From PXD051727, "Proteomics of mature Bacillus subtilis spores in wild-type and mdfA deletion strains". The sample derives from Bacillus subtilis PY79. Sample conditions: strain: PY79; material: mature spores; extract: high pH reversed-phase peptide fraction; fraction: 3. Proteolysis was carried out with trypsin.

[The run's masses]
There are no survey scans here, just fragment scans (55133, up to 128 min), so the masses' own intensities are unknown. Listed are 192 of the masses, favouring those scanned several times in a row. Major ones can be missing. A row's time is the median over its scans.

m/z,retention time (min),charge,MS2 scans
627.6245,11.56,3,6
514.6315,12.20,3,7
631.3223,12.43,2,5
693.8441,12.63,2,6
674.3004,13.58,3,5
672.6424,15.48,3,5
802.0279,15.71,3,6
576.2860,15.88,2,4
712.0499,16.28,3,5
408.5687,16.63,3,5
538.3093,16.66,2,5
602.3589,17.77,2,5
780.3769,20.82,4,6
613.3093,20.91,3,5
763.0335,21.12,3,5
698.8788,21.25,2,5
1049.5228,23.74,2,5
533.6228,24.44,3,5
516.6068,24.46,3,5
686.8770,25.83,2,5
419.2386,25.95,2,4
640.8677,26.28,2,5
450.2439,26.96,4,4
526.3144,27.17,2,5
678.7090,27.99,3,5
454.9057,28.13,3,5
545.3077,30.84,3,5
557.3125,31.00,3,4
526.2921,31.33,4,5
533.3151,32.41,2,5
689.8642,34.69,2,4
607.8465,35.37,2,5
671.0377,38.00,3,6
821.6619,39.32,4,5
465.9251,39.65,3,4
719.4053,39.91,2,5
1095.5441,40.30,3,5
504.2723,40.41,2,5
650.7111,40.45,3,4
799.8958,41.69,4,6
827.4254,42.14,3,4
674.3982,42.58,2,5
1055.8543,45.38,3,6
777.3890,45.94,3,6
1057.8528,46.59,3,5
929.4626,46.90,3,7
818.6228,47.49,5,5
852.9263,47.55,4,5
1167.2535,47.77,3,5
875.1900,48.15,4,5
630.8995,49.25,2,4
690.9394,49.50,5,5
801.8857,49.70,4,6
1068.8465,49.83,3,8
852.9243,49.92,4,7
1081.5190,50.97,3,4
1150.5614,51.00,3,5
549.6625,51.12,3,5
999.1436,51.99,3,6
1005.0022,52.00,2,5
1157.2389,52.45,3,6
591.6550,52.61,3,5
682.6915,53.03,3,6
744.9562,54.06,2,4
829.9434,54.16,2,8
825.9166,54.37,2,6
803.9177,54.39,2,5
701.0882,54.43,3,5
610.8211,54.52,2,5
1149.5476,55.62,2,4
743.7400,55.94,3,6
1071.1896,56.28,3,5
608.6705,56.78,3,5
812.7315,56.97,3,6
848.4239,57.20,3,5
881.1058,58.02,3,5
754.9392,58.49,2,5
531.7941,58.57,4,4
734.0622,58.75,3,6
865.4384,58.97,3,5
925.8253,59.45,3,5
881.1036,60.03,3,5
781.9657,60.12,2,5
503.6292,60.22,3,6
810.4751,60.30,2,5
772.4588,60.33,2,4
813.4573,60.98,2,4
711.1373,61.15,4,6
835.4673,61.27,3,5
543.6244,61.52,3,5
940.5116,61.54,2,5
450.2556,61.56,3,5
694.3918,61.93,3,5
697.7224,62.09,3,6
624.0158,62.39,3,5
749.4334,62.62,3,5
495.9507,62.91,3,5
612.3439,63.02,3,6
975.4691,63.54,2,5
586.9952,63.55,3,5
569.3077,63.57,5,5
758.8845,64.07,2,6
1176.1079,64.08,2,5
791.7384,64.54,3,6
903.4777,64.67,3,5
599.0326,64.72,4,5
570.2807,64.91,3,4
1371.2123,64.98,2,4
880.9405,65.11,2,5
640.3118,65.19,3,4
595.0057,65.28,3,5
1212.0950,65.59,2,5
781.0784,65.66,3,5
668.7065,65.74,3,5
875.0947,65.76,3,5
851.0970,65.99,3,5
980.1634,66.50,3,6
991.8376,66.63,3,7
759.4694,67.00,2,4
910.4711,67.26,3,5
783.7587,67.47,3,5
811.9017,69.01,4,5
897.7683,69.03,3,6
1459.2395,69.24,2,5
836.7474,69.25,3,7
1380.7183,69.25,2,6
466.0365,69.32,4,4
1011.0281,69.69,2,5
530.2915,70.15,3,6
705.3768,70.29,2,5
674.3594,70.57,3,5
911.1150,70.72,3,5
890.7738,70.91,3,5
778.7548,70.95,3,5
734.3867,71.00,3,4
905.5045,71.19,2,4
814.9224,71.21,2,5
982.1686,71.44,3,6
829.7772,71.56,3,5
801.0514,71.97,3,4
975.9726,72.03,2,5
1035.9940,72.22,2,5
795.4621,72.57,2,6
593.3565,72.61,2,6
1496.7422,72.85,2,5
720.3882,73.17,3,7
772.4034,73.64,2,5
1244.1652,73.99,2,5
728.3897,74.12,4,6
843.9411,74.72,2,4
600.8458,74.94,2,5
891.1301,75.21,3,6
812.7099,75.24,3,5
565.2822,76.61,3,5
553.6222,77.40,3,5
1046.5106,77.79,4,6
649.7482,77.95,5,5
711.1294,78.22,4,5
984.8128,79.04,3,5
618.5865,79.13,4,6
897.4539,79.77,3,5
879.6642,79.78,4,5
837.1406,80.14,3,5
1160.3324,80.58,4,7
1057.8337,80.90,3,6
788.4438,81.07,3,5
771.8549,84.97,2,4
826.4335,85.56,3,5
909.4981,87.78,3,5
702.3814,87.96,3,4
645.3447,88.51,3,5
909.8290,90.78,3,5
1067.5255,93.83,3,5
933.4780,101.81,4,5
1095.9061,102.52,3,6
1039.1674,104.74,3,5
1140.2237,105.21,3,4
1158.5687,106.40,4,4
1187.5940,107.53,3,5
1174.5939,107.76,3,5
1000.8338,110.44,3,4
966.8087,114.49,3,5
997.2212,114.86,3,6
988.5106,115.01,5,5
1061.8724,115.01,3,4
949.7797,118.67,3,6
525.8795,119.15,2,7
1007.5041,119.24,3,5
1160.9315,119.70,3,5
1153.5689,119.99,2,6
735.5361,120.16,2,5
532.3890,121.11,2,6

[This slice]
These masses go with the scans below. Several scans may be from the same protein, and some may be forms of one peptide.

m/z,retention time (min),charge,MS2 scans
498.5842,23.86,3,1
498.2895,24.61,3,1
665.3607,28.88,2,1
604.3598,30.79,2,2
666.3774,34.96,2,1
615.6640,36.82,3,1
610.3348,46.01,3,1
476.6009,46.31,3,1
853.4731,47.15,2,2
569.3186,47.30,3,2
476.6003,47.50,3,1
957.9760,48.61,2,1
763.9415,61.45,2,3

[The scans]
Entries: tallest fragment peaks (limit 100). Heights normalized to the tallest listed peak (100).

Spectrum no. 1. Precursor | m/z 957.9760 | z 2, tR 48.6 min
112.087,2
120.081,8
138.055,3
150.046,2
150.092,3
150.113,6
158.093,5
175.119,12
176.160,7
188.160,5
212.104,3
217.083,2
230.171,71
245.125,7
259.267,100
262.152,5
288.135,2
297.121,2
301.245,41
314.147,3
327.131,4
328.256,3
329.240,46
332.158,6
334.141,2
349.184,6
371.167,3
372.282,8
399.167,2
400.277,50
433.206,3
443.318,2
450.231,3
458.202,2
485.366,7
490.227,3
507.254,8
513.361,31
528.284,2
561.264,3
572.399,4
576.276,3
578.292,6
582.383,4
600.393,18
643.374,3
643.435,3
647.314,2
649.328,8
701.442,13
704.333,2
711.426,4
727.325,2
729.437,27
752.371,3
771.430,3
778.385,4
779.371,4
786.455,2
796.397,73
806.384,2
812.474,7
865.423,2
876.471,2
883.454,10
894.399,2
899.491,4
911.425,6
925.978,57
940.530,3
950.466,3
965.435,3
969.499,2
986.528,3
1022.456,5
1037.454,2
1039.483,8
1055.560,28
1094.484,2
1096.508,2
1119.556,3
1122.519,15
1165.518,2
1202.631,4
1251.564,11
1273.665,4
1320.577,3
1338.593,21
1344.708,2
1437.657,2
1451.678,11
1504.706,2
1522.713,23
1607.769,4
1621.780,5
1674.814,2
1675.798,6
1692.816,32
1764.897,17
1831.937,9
Identified fragments: y1+ +R at 175.119 | y2+ +S at 262.152 | y3+ +S at 349.184 | y4+ +T at 450.231 | y5+ +G at 507.254 | y6+ +A at 578.292 | y7+ +A at 649.328 | y8+ +F at 796.397 | y9+ +D at 911.425 | y10+ +Q at 1039.483 | b1+ +(+229.16)-V at 329.240 | b2+ +A at 400.277 | b3+ +L at 513.361 | b4+ +S at 600.393 | b5+ +E at 729.437 | b6+ +M(+15.99) at 876.471 | b8+ +QD at 1119.556 | y1-NH3+ at 158.093 | y2-NH3+ at 245.125 | y3-NH3+ at 332.158 | y4-NH3+ at 433.206 | y5-NH3+ at 490.227 | y6-NH3+ at 561.264 | y8-H2O+ at 778.385 | y8-NH3+ at 779.371 | y9-NH3+ at 894.399 | y10-NH3+ at 1022.456 | y11-CH4SO+ at 1122.519 | y12-CH4SO+ at 1251.564 | y13-CH4SO+ at 1338.593 | y14-CH4SO+ at 1451.678 | y15-CH4SO+ at 1522.713 | b4-H2O+ at 582.383 | b5-H2O+ at 711.426 | b6-CH4SO+ at 812.474 | b7-CH4SO+ at 940.530 | b7-H2O+ at 986.528 | b8-CH4SO+ at 1055.560 | b9-CH4SO+ at 1202.631 | b10-CH4SO+ at 1273.665 | b11-CH4SO+ at 1344.708 | a1+ at 301.245 | a2+ at 372.282 | a3+ at 485.366 | a4+ at 572.399 | a5+ at 701.442 | p-CH4SO++ at 925.978 | int(SE) at 217.083 | int(DFA) at 334.141 | R-NH3 immonium at 112.087 | F immonium at 120.081 | tag ion at 230.171
Best candidate: (+229.16)-VALSEM(+15.99)QDFAAGTSSR - confident

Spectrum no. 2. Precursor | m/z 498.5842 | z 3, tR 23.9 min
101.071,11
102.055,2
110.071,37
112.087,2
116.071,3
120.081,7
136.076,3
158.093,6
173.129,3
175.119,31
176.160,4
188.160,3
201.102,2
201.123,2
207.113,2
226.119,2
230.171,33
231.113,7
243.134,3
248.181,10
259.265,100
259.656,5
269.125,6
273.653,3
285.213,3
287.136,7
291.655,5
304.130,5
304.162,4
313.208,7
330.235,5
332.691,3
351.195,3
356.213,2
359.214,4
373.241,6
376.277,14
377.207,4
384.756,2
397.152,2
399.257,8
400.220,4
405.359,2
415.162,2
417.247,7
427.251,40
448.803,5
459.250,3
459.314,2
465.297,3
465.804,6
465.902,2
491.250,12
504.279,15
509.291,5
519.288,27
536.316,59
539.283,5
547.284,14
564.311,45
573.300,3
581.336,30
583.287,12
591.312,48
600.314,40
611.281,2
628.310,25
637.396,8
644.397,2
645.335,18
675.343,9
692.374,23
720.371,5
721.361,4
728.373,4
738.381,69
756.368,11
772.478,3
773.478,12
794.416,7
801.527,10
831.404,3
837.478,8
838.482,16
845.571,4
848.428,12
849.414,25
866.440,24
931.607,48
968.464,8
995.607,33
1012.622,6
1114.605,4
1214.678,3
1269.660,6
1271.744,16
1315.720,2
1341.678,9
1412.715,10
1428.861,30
Identified fragments: y1+ +R at 175.119 | y2+ +E at 304.162 | y3+ +L at 417.247 | y4+ +S at 504.279 | y5+ +S at 591.312 | y6+ +F at 738.381 | y7+ +Q at 866.440 | b1+ +(+229.16)-M(+15.99) at 377.207 | b2+ +N at 491.250 | b3+ +H at 628.310 | b4+ +Q at 756.368 | y1-NH3+ at 158.093 | y2-NH3+ at 287.136 | y3-NH3+ at 400.220 | y5-H2O+ at 573.300 | y6-H2O+ at 720.371 | y7-H2O+ at 848.428 | y7-NH3+ at 849.414 | b2-CH4SO+ at 427.251 | b3-CH4SO+ at 564.311 | b3-NH3+ at 611.281 | b4-CH4SO+ at 692.374 | a3+ at 600.314 | a4+ at 728.373 | Q immonium at 101.071 | E immonium at 102.055 | H immonium at 110.071 | R-NH3 immonium at 112.087 | F immonium at 120.081 | tag ion at 230.171
Best candidate: (+229.16)-M(+15.99)NHQFSSLER - confident

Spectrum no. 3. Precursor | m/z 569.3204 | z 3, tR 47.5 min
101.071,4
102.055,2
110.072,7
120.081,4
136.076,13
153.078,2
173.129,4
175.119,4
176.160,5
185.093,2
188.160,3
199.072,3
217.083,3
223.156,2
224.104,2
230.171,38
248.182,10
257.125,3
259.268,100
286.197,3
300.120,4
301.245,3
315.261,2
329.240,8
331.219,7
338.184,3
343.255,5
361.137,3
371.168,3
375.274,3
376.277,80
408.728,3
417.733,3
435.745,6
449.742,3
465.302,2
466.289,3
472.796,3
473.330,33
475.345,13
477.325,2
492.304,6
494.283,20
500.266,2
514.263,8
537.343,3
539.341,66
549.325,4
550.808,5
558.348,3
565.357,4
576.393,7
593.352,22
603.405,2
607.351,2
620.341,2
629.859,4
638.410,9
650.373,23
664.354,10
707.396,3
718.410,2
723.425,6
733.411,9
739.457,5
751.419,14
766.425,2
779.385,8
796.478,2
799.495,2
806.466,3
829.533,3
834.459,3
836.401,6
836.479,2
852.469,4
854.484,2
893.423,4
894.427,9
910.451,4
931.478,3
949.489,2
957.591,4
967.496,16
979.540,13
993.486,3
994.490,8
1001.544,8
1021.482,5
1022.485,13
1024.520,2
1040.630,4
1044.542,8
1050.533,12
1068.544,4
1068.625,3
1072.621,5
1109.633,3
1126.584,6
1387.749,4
Identified fragments: y1+ +K(+229.16) at 376.277 | y2+ +Y at 539.341 | y3+ +V at 638.410 | y4+ +T at 739.457 | y5+ +D at 854.484 | b1+ +(+229.16)-T at 331.219 | b2+ +Y at 494.283 | b3+ +V at 593.352 | b4+ +G at 650.373 | b5+ +T at 751.419 | b6+ +T at 852.469 | b7+ +D at 967.496 | b8+ +T at 1068.544 | y5-H2O+ at 836.479 | b5-H2O+ at 733.411 | b6-H2O+ at 834.459 | b7-H2O+ at 949.489 | b8-H2O+ at 1050.533 | a2+ at 466.289 | a3+ at 565.357 | a5+ at 723.425 | Y immonium at 136.076 | tag ion at 230.171
Best candidate: (+229.16)-TYVGTTDTVYK(+229.16) - confident

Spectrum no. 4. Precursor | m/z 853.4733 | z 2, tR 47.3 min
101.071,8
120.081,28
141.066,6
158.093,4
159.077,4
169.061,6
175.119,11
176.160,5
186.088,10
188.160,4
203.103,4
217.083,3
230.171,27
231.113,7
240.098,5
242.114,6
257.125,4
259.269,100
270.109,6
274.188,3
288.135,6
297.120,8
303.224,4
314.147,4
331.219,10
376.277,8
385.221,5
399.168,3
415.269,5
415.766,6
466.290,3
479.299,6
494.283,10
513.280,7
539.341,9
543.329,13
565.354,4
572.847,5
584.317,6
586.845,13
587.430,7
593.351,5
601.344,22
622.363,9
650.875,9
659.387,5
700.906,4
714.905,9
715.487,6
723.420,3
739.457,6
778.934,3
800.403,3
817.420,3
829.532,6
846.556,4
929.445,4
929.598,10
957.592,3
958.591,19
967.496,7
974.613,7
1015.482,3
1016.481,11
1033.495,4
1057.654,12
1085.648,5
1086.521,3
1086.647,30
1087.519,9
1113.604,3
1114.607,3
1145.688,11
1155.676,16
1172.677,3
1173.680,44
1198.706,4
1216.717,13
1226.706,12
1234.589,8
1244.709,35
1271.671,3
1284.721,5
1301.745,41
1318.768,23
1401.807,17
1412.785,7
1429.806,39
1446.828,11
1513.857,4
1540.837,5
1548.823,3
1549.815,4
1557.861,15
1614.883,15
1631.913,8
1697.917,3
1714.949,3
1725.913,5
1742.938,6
The same neutral mass as scan 3, in a different charge state and at about the same time. Shared peaks include scan 3's b1+, b2+, b3+, b7+, y1+, y2+ and y4+.
Identified fragments: y1+ +K(+229.16) at 376.277 | y2+ +Y at 539.341 | y4+ +TV at 739.457 | y8+ at 1113.604 | b1+ +(+229.16)-T at 331.219 | b2+ +Y at 494.283 | b3+ +V at 593.351 | b7+ at 967.496 | a1+ at 303.224 | a2+ at 466.290 | a3+ at 565.354 | tag ion at 230.171 | y8+ 13C at 1114.607
Best candidate: (+229.16)-TYVGTTDTVYK(+229.16) - probable

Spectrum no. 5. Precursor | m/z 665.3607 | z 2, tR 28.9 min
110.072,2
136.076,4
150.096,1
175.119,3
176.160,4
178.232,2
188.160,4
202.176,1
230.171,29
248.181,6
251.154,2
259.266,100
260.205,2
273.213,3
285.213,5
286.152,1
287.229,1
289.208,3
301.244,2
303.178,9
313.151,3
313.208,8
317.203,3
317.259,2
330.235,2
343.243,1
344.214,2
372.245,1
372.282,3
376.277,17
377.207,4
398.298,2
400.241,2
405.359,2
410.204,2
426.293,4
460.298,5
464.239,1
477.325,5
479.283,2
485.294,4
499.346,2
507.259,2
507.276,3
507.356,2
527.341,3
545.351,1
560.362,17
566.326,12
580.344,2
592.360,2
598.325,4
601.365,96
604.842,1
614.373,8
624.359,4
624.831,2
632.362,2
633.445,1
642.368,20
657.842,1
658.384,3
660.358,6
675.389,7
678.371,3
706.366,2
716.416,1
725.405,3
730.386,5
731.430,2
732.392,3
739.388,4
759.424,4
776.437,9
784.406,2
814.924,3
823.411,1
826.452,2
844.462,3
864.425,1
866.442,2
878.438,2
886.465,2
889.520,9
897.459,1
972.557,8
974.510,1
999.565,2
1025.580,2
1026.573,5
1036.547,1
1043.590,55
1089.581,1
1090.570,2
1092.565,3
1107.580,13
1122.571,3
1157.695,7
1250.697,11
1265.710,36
Identified fragments: y1+ +K(+229.16) at 376.277 | y2+ +T at 477.325 | y3+ +M(+15.99) at 624.359 | y4+ +D at 739.388 | b1+ +(+229.16)-M(+15.99) at 377.207 | b4+ +LTD at 706.366 | y2-NH3+ at 460.298 | y3-CH4SO+ at 560.362 | y4-CH4SO+ at 675.389 | y5-CH4SO+ at 776.437 | y5-NH3+ at 823.411 | y6-CH4SO+ at 889.520 | b2-CH4SO+ at 426.293 | b3-CH4SO+ at 527.341 | b4-CH4SO+ at 642.368 | a4+ at 678.371 | tag ion at 230.171
Best candidate: (+229.16)-M(+15.99)LTDM(+15.99)TK(+229.16) - probable

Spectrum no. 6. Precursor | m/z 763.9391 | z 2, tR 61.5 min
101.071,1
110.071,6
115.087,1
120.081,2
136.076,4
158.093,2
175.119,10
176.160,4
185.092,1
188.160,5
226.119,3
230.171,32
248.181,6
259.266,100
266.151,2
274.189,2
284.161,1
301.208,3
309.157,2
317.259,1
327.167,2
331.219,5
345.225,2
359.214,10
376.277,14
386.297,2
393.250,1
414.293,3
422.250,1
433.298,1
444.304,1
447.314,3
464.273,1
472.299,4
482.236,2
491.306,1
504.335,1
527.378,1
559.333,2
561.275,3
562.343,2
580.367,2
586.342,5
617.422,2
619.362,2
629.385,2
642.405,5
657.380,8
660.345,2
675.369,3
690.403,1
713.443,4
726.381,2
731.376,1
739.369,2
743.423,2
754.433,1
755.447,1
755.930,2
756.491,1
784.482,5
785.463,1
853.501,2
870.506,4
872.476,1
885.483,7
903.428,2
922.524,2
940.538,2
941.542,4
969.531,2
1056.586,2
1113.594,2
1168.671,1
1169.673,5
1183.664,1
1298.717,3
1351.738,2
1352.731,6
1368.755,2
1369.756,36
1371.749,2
Identified fragments: y1+ +R at 175.119 | y2+ +V at 274.189 | y3+ +A at 345.225 | y8+ at 870.506 | y9+ +A at 941.542 | y11+ +LN at 1168.671 | b1+ +(+229.16)-E at 359.214 | b2+ +L at 472.299 | b3+ +N at 586.342 | b4+ +A at 657.380 | b5+ +P at 754.433 | b6+ +V at 853.501 | b7+ +S at 940.538 | y1-NH3+ at 158.093 | y7-H2O+ at 755.447 | b7-H2O+ at 922.524 | a1+ at 331.219 | a2+ at 444.304 | a4+ at 629.385 | tag ion at 230.171
Best candidate: (+229.16)-ELNAPVSIEAVR - confident
Apparently also in the isolation window: (+229.16)-ELSPEYGFK(+229.16) (2+), giving y1+ at 376.277 | b3+ at 559.333 | y3+ at 580.367 | y5+ at 872.476 | y6+ at 969.531

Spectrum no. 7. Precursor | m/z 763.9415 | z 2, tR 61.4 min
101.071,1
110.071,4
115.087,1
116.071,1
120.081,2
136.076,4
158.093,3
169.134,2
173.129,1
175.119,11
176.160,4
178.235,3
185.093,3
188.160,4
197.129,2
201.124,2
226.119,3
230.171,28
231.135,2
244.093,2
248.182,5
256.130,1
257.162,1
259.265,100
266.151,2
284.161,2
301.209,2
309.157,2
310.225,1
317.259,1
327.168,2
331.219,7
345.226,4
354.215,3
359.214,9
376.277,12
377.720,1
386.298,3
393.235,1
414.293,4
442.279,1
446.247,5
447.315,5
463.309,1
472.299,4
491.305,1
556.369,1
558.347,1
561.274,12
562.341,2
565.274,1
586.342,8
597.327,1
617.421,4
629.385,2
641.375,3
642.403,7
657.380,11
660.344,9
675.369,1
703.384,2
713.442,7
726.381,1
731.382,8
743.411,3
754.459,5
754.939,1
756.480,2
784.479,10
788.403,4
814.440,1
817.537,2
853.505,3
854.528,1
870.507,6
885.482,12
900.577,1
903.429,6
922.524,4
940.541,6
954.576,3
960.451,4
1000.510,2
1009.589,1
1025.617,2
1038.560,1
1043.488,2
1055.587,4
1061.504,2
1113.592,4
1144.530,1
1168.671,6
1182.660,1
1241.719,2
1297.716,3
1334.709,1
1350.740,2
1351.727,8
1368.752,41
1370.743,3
Same precursor as scan 6 and at about the same time. Shared peaks include that scan's b3+, b4+, b6+, b7+, y1+, y3+, y8+ and y11+.
Identified fragments: y1+ +R at 175.119 | y3+ +AV at 345.226 | y8+ at 870.507 | y10+ +NA at 1055.587 | y11+ +L at 1168.671 | b1+ +(+229.16)-E at 359.214 | b2+ +L at 472.299 | b3+ +N at 586.342 | b4+ +A at 657.380 | b6+ +PV at 853.505 | b7+ +S at 940.541 | b9+ +IE at 1182.660 | y1-NH3+ at 158.093 | y2-NH3+ at 257.162 | y10-NH3+ at 1038.560 | b7-H2O+ at 922.524 | a1+ at 331.219 | a3+ at 558.347 | a4+ at 629.385 | p-H2O++ at 754.939 | tag ion at 230.171
Best candidate: (+229.16)-ELNAPVSIEAVR - confident

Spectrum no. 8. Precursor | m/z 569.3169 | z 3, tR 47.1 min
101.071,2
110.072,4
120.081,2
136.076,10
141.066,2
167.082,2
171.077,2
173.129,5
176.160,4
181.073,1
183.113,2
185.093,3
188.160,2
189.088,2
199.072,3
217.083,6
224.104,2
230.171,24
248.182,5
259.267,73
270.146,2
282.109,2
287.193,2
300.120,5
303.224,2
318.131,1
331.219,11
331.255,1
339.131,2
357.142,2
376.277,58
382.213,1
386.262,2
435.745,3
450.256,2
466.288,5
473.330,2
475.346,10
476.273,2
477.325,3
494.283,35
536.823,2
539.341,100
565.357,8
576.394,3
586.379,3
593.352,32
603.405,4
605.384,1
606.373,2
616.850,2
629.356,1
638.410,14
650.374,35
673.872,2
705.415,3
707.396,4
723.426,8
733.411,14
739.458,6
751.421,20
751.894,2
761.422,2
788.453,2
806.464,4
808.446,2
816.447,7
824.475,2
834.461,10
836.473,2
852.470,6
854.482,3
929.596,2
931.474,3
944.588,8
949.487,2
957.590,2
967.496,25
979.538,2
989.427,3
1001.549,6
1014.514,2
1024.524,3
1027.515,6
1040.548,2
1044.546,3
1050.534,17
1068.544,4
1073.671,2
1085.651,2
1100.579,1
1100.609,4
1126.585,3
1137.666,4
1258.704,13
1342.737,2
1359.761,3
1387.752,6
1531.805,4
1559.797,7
The same neutral mass as scan 4, at another charge and at about the same time. Recurring here: that scan's b1+, b2+, b3+, b7+, y1+, y2+ and y4+.
Identified fragments: y1+ +K(+229.16) at 376.277 | y2+ +Y at 539.341 | y3+ +V at 638.410 | y4+ +T at 739.458 | y5+ +D at 854.482 | b1+ +(+229.16)-T at 331.219 | b2+ +Y at 494.283 | b3+ +V at 593.352 | b4+ +G at 650.374 | b5+ +T at 751.421 | b6+ +T at 852.470 | b7+ +D at 967.496 | b8+ +T at 1068.544 | y5-H2O+ at 836.473 | b2-H2O+ at 476.273 | b5-H2O+ at 733.411 | b6-H2O+ at 834.461 | b7-H2O+ at 949.487 | b8-H2O+ at 1050.534 | a1+ at 303.224 | a2+ at 466.288 | a3+ at 565.357 | a5+ at 723.426 | a6+ at 824.475 | a8+ at 1040.548 | int(TD-CO) at 189.088 | int(TD-H2O) at 199.072 | int(TD) at 217.083 | int(TTD-H2O) at 300.120 | int(TTD) at 318.131 | Y immonium at 136.076 | tag ion at 230.171
Best candidate: (+229.16)-TYVGTTDTVYK(+229.16) - confident

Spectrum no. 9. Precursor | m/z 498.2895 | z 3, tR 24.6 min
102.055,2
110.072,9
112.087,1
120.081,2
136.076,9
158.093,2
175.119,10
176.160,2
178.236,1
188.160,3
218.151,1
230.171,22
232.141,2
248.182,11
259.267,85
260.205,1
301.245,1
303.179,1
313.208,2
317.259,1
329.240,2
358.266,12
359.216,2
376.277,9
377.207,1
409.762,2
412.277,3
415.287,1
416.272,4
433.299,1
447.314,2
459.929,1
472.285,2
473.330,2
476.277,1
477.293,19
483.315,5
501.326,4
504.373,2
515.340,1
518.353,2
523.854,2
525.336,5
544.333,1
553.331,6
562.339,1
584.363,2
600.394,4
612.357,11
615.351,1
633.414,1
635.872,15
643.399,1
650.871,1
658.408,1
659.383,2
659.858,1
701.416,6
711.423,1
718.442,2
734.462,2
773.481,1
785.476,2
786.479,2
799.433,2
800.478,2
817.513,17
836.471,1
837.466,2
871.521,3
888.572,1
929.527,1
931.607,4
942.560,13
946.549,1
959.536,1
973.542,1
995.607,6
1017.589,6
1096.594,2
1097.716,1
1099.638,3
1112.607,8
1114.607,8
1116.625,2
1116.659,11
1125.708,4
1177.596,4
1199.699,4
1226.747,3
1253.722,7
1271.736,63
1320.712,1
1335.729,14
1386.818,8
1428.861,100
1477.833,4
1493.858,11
Identified fragments: y1+ +R at 175.119 | y4+ +GK(+229.16)E at 718.442 | y5+ +V at 817.513 | y6+ +E at 946.549 | y7+ +A at 1017.589 | y8+ +V at 1116.659 | b1+ +(+229.16)-M(+15.99) at 377.207 | b2+ +V at 476.277 | y1-NH3+ at 158.093 | y4-NH3+ at 701.416 | y5-NH3+ at 800.478 | y6-NH3+ at 929.527 | y8-NH3+ at 1099.638 | b2-CH4SO+ at 412.277 | b3-CH4SO+ at 483.315 | b4-CH4SO+ at 612.357 | b5-CH4SO+ at 711.423 | b7-CH4SO+ at 1125.708 | b8-H2O++ at 650.871 | E immonium at 102.055 | R-NH3 immonium at 112.087 | tag ion at 230.171
Best candidate: (+229.16)-M(+15.99)VAEVGK(+229.16)ER - probable

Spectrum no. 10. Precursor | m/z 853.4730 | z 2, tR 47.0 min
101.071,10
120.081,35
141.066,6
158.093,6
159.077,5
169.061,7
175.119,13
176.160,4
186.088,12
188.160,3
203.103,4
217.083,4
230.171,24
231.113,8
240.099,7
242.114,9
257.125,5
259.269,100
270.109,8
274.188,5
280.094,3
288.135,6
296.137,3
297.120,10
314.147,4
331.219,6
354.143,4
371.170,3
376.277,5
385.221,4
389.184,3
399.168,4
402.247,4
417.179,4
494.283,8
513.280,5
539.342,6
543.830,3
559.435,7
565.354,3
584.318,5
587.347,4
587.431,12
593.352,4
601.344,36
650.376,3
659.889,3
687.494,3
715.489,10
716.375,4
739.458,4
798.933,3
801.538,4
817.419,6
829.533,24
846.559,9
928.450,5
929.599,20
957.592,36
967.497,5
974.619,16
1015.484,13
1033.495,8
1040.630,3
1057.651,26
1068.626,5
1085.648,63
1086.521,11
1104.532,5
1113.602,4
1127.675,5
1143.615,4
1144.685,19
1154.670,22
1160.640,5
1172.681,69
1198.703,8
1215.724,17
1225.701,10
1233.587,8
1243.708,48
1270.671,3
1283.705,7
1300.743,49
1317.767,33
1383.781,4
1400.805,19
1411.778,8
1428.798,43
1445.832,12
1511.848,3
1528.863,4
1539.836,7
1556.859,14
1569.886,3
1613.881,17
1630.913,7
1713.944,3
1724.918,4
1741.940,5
Same precursor as scan 4 and at about the same time. Recurring here: that scan's b1+, b2+, b3+, b7+, y1+, y2+, y4+ and y8+.
Identified fragments: y1+ +K(+229.16) at 376.277 | y2+ +Y at 539.342 | y4+ +TV at 739.458 | y8+ at 1113.602 | b1+ +(+229.16)-T at 331.219 | b2+ +Y at 494.283 | b3+ +V at 593.352 | b4+ +G at 650.376 | b7+ +TTD at 967.497 | a3+ at 565.354 | tag ion at 230.171
Best candidate: (+229.16)-TYVGTTDTVYK(+229.16) - probable

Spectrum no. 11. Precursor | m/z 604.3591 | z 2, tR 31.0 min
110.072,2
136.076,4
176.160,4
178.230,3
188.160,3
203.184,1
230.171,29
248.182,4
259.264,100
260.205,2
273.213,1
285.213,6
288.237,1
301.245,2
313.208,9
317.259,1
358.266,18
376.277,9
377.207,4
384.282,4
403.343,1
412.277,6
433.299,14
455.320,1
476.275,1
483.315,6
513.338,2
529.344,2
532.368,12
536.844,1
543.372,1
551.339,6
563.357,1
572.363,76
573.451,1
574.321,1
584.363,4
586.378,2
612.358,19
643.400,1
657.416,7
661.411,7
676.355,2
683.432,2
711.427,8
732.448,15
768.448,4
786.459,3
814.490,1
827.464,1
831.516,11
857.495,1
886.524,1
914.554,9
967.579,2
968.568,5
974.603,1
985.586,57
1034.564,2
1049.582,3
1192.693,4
Relative to scan 9, the neutral mass is about 285.14 Da lighter. Shared peaks include that scan's b1+ and b2+. Moved by the same mass: that scan's y4+ to 433.299 (y2+ here), y5+ to 532.368 (y3+ here), y6+ to 661.411 (y4+ here), y7+ to 732.448 (y5+ here), y8+ to 831.516 (y6+ here).
Identified fragments: y1+ +K(+229.16) at 376.277 | y2+ +G at 433.299 | y3+ +V at 532.368 | y4+ +E at 661.411 | y5+ +A at 732.448 | y6+ +V at 831.516 | b1+ +(+229.16)-M(+15.99) at 377.207 | b2+ +V at 476.275 | b4+ +AE at 676.355 | y1-H2O+ at 358.266 | y4-H2O+ at 643.400 | y6-NH3+ at 814.490 | b2-CH4SO+ at 412.277 | b3-CH4SO+ at 483.315 | b4-CH4SO+ at 612.358 | b5-CH4SO+ at 711.427 | b6-CH4SO+ at 768.448 | p-CH4SO++ at 572.363 | tag ion at 230.171
Best candidate: (+229.16)-M(+15.99)VAEVGK(+229.16) - confident

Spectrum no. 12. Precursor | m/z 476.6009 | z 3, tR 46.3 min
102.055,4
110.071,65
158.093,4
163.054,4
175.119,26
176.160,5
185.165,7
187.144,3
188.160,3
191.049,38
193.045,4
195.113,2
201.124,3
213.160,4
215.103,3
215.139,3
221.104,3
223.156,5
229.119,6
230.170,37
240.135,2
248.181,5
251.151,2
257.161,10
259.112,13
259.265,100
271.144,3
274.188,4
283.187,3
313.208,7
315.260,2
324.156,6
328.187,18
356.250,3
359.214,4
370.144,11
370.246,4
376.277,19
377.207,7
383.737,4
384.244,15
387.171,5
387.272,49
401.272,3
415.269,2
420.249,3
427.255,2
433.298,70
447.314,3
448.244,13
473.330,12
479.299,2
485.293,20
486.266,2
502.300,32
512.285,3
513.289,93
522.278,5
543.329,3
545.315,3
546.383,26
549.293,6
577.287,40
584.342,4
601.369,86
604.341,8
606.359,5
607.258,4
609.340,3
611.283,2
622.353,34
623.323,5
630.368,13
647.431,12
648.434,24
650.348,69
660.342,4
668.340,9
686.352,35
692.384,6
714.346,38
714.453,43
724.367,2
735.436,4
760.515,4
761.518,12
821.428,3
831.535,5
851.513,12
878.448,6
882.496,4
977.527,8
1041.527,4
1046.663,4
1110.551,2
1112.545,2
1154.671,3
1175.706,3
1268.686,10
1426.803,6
Identified fragments: y1+ +R at 175.119 | y2+ +V at 274.188 | y3+ +L at 387.272 | y4+ +D at 502.300 | y5+ +V at 601.369 | y6+ +I at 714.453 | y7+ +H at 851.513 | b1+ +(+229.16)-M(+15.99) at 377.207 | b2+ +A at 448.244 | b3+ +E at 577.287 | b4+ +H at 714.346 | b7+ +IVD at 1041.527 | y1-NH3+ at 158.093 | y2-NH3+ at 257.161 | y3-NH3+ at 370.246 | y5-NH3+ at 584.342 | b2-CH4SO+ at 384.244 | b3-CH4SO+ at 513.289 | b4-CH4SO+ at 650.348 | b7-CH4SO+ at 977.527 | a2+ at 420.249 | a3+ at 549.293 | a4+ at 686.352 | int(IVD) at 328.187 | int(VDLV) at 427.255 | E immonium at 102.055 | H immonium at 110.071 | tag ion at 230.170
Best candidate: (+229.16)-M(+15.99)AEHIVDLVR - confident

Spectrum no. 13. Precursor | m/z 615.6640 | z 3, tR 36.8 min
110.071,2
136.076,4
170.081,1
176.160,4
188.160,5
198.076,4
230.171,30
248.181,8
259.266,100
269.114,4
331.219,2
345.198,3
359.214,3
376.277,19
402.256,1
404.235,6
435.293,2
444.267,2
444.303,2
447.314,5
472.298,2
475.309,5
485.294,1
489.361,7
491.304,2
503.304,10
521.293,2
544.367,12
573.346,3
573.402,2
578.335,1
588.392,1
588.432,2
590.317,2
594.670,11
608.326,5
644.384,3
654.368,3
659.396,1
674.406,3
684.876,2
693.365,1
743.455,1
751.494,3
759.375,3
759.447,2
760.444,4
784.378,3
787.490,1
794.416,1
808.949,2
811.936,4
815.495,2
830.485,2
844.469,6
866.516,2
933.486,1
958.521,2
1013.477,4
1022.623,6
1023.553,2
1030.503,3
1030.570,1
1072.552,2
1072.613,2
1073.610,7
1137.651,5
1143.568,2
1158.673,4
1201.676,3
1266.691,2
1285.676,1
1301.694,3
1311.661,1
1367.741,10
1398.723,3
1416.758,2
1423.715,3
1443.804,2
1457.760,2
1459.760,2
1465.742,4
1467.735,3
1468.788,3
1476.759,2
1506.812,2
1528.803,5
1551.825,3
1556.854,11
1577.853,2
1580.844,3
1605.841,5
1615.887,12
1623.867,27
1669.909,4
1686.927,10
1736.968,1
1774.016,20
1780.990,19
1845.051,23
Identified fragments: y1+ +K(+229.16) at 376.277 | y2+ +I at 489.361 | y3+ +V at 588.432 | y4+ +Y at 751.494 | y5+ +D at 866.516 | y6+ +R at 1022.623 | y7+ +D at 1137.651 | y8+ +E at 1266.691 | y9+ +T at 1367.741 | y10+ +T at 1468.788 | y6-NH3++ at 503.304 | b5-CH4SO+ at 759.375 | b7-CH4SO+ at 1030.503 | Y immonium at 136.076 | tag ion at 230.171
Best candidate: (+229.16)-M(+15.99)TTEDRDYVIK(+229.16) - probable

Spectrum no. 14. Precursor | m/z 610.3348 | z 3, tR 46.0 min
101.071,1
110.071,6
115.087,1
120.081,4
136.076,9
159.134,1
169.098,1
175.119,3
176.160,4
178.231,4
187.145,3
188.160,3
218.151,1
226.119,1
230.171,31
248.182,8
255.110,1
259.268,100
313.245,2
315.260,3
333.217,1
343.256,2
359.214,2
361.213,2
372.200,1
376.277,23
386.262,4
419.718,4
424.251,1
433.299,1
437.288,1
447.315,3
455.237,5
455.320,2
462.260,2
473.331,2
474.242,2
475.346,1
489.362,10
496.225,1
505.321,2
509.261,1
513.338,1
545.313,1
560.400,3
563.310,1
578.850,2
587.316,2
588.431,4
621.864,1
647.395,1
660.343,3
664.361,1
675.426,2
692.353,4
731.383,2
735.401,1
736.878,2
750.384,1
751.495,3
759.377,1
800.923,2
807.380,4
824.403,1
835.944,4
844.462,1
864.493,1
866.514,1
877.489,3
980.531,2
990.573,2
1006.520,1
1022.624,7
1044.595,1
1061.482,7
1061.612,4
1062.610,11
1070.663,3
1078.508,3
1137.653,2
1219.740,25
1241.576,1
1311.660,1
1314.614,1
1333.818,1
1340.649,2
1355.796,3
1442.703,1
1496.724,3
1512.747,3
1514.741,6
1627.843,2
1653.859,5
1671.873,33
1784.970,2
Against scan 13, this peptide measures about 15.99 Da lighter. Recurring here: scan 13's y1+, y2+, y3+, y4+, y6+ and y7+.
Identified fragments: y1+ +K(+229.16) at 376.277 | y2+ +I at 489.362 | y3+ +V at 588.431 | y4+ +Y at 751.495 | y6+ +RD at 1022.624 | y7+ +D at 1137.653 | b1+ +(+229.16)-M at 361.213 | b2+ +T at 462.260 | b3+ +T at 563.310 | b4+ +E at 692.353 | b5+ +D at 807.380 | b7+ +RD at 1078.508 | b8+ +Y at 1241.576 | b9+ +V at 1340.649 | b7-NH3+ at 1061.482 | a1+ at 333.217 | a4+ at 664.361 | Y immonium at 136.076 | tag ion at 230.171
Best candidate: (+229.16)-MTTEDRDYVIK(+229.16) - confident

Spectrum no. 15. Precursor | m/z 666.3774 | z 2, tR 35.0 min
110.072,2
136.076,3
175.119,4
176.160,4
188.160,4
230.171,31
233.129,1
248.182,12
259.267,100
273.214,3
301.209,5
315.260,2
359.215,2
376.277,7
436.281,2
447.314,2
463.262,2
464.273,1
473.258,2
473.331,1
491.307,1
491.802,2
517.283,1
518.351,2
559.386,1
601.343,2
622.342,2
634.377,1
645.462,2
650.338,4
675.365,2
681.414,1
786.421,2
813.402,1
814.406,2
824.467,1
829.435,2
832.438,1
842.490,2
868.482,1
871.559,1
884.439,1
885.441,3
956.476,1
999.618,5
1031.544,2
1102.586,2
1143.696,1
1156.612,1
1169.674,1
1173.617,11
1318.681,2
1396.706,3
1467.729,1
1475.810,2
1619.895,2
Identified fragments: y1+ +K(+229.16) at 376.277 | y2+ +A at 447.314 | y3+ +A at 518.351 | y4+ +Y at 681.414 | b1+ +(+229.16)-A at 301.209 | b2+ +Y at 464.273 | b4+ +GE at 650.338 | b5+ +Y at 813.402 | b6+ +A at 884.439 | a1+ at 273.214 | a2+ at 436.281 | a4+ at 622.342 | Y immonium at 136.076 | tag ion at 230.171 | b5+ 13C at 814.406 | b6+ 13C at 885.441
Best candidate: (+229.16)-AYGEYAAK(+229.16) as its M+1 isotope - probable

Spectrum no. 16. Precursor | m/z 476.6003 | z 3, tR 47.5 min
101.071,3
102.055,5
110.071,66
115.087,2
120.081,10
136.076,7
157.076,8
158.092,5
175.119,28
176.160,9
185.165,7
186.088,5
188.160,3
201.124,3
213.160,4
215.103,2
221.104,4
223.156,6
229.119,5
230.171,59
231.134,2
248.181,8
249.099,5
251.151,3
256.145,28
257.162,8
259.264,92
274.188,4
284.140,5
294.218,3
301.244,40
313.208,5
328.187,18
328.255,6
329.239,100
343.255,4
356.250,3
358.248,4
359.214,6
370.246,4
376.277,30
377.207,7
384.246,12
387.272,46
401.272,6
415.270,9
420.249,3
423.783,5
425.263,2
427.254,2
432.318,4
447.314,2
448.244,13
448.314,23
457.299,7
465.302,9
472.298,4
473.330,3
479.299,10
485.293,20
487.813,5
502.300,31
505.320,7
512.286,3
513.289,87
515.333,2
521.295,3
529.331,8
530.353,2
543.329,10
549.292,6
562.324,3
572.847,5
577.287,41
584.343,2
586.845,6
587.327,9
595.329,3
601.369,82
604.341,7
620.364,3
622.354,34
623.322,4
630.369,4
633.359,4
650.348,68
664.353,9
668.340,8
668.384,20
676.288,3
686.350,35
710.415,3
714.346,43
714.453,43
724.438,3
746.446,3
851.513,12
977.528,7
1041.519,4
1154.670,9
Same precursor as scan 12. The peaks in common include scan 12's b7+, y1+, y2+, y3+, y4+, y5+, y6+ and y7+.
Identified fragments: y1+ +R at 175.119 | y2+ +V at 274.188 | y3+ +L at 387.272 | y4+ +D at 502.300 | y5+ +V at 601.369 | y6+ +I at 714.453 | y7+ +H at 851.513 | b1+ +(+229.16)-M(+15.99) at 377.207 | b2+ +A at 448.244 | b3+ +E at 577.287 | b4+ +H at 714.346 | b7+ +IVD at 1041.519 | y1-NH3+ at 158.092 | y2-NH3+ at 257.162 | y3-NH3+ at 370.246 | y5-NH3+ at 584.343 | b2-CH4SO+ at 384.246 | b3-CH4SO+ at 513.289 | b4-CH4SO+ at 650.348 | b7-CH4SO+ at 977.528 | a2+ at 420.249 | a3+ at 549.292 | a4+ at 686.350 | int(IVD) at 328.187 | int(VDLV) at 427.254 | E immonium at 102.055 | H immonium at 110.071 | tag ion at 230.171
Best candidate: (+229.16)-M(+15.99)AEHIVDLVR - confident

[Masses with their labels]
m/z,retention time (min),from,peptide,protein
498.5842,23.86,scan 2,(+229.16)-M(+15.99)NHQFSSLER,glpD
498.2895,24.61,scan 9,(+229.16)-M(+15.99)VAEVGK(+229.16)ER,glpD
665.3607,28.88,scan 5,(+229.16)-M(+15.99)LTDM(+15.99)TK(+229.16),glpD
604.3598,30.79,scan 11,(+229.16)-M(+15.99)VAEVGK(+229.16),glpD
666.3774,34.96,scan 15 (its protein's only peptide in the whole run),(+229.16)-AYGEYAAK(+229.16) as its M+1 isotope,yxdJ (rests on one peptide)
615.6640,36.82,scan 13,(+229.16)-M(+15.99)TTEDRDYVIK(+229.16),glpD
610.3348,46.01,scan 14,(+229.16)-MTTEDRDYVIK(+229.16),glpD
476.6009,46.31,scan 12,(+229.16)-M(+15.99)AEHIVDLVR,glpD
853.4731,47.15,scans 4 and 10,(+229.16)-TYVGTTDTVYK(+229.16),glpD
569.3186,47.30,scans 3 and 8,(+229.16)-TYVGTTDTVYK(+229.16),glpD
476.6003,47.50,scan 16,(+229.16)-M(+15.99)AEHIVDLVR,glpD
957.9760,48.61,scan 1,(+229.16)-VALSEM(+15.99)QDFAAGTSSR,glpD
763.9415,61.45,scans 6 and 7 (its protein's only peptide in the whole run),(+229.16)-ELNAPVSIEAVR,yxdJ (rests on one peptide)

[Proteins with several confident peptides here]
- Scans 1, 2, 3, 4, 5, 8, 9, 10, 11, 12, 13, 14 and 16: 8 peptides of Aerobic glycerol-3-phosphate dehydrogenase (glpD, P18158). These scans cover residues 2-11, 14-20, 48-63, 82-90, 291-301, 309-319 and 383-392 of its 555 residues.
- Scans 6, 7 and 15: 2 peptides of Transcriptional regulatory protein YxdJ (yxdJ, P42421). These scans cover residues 119-126 and 208-219 of its 229 residues.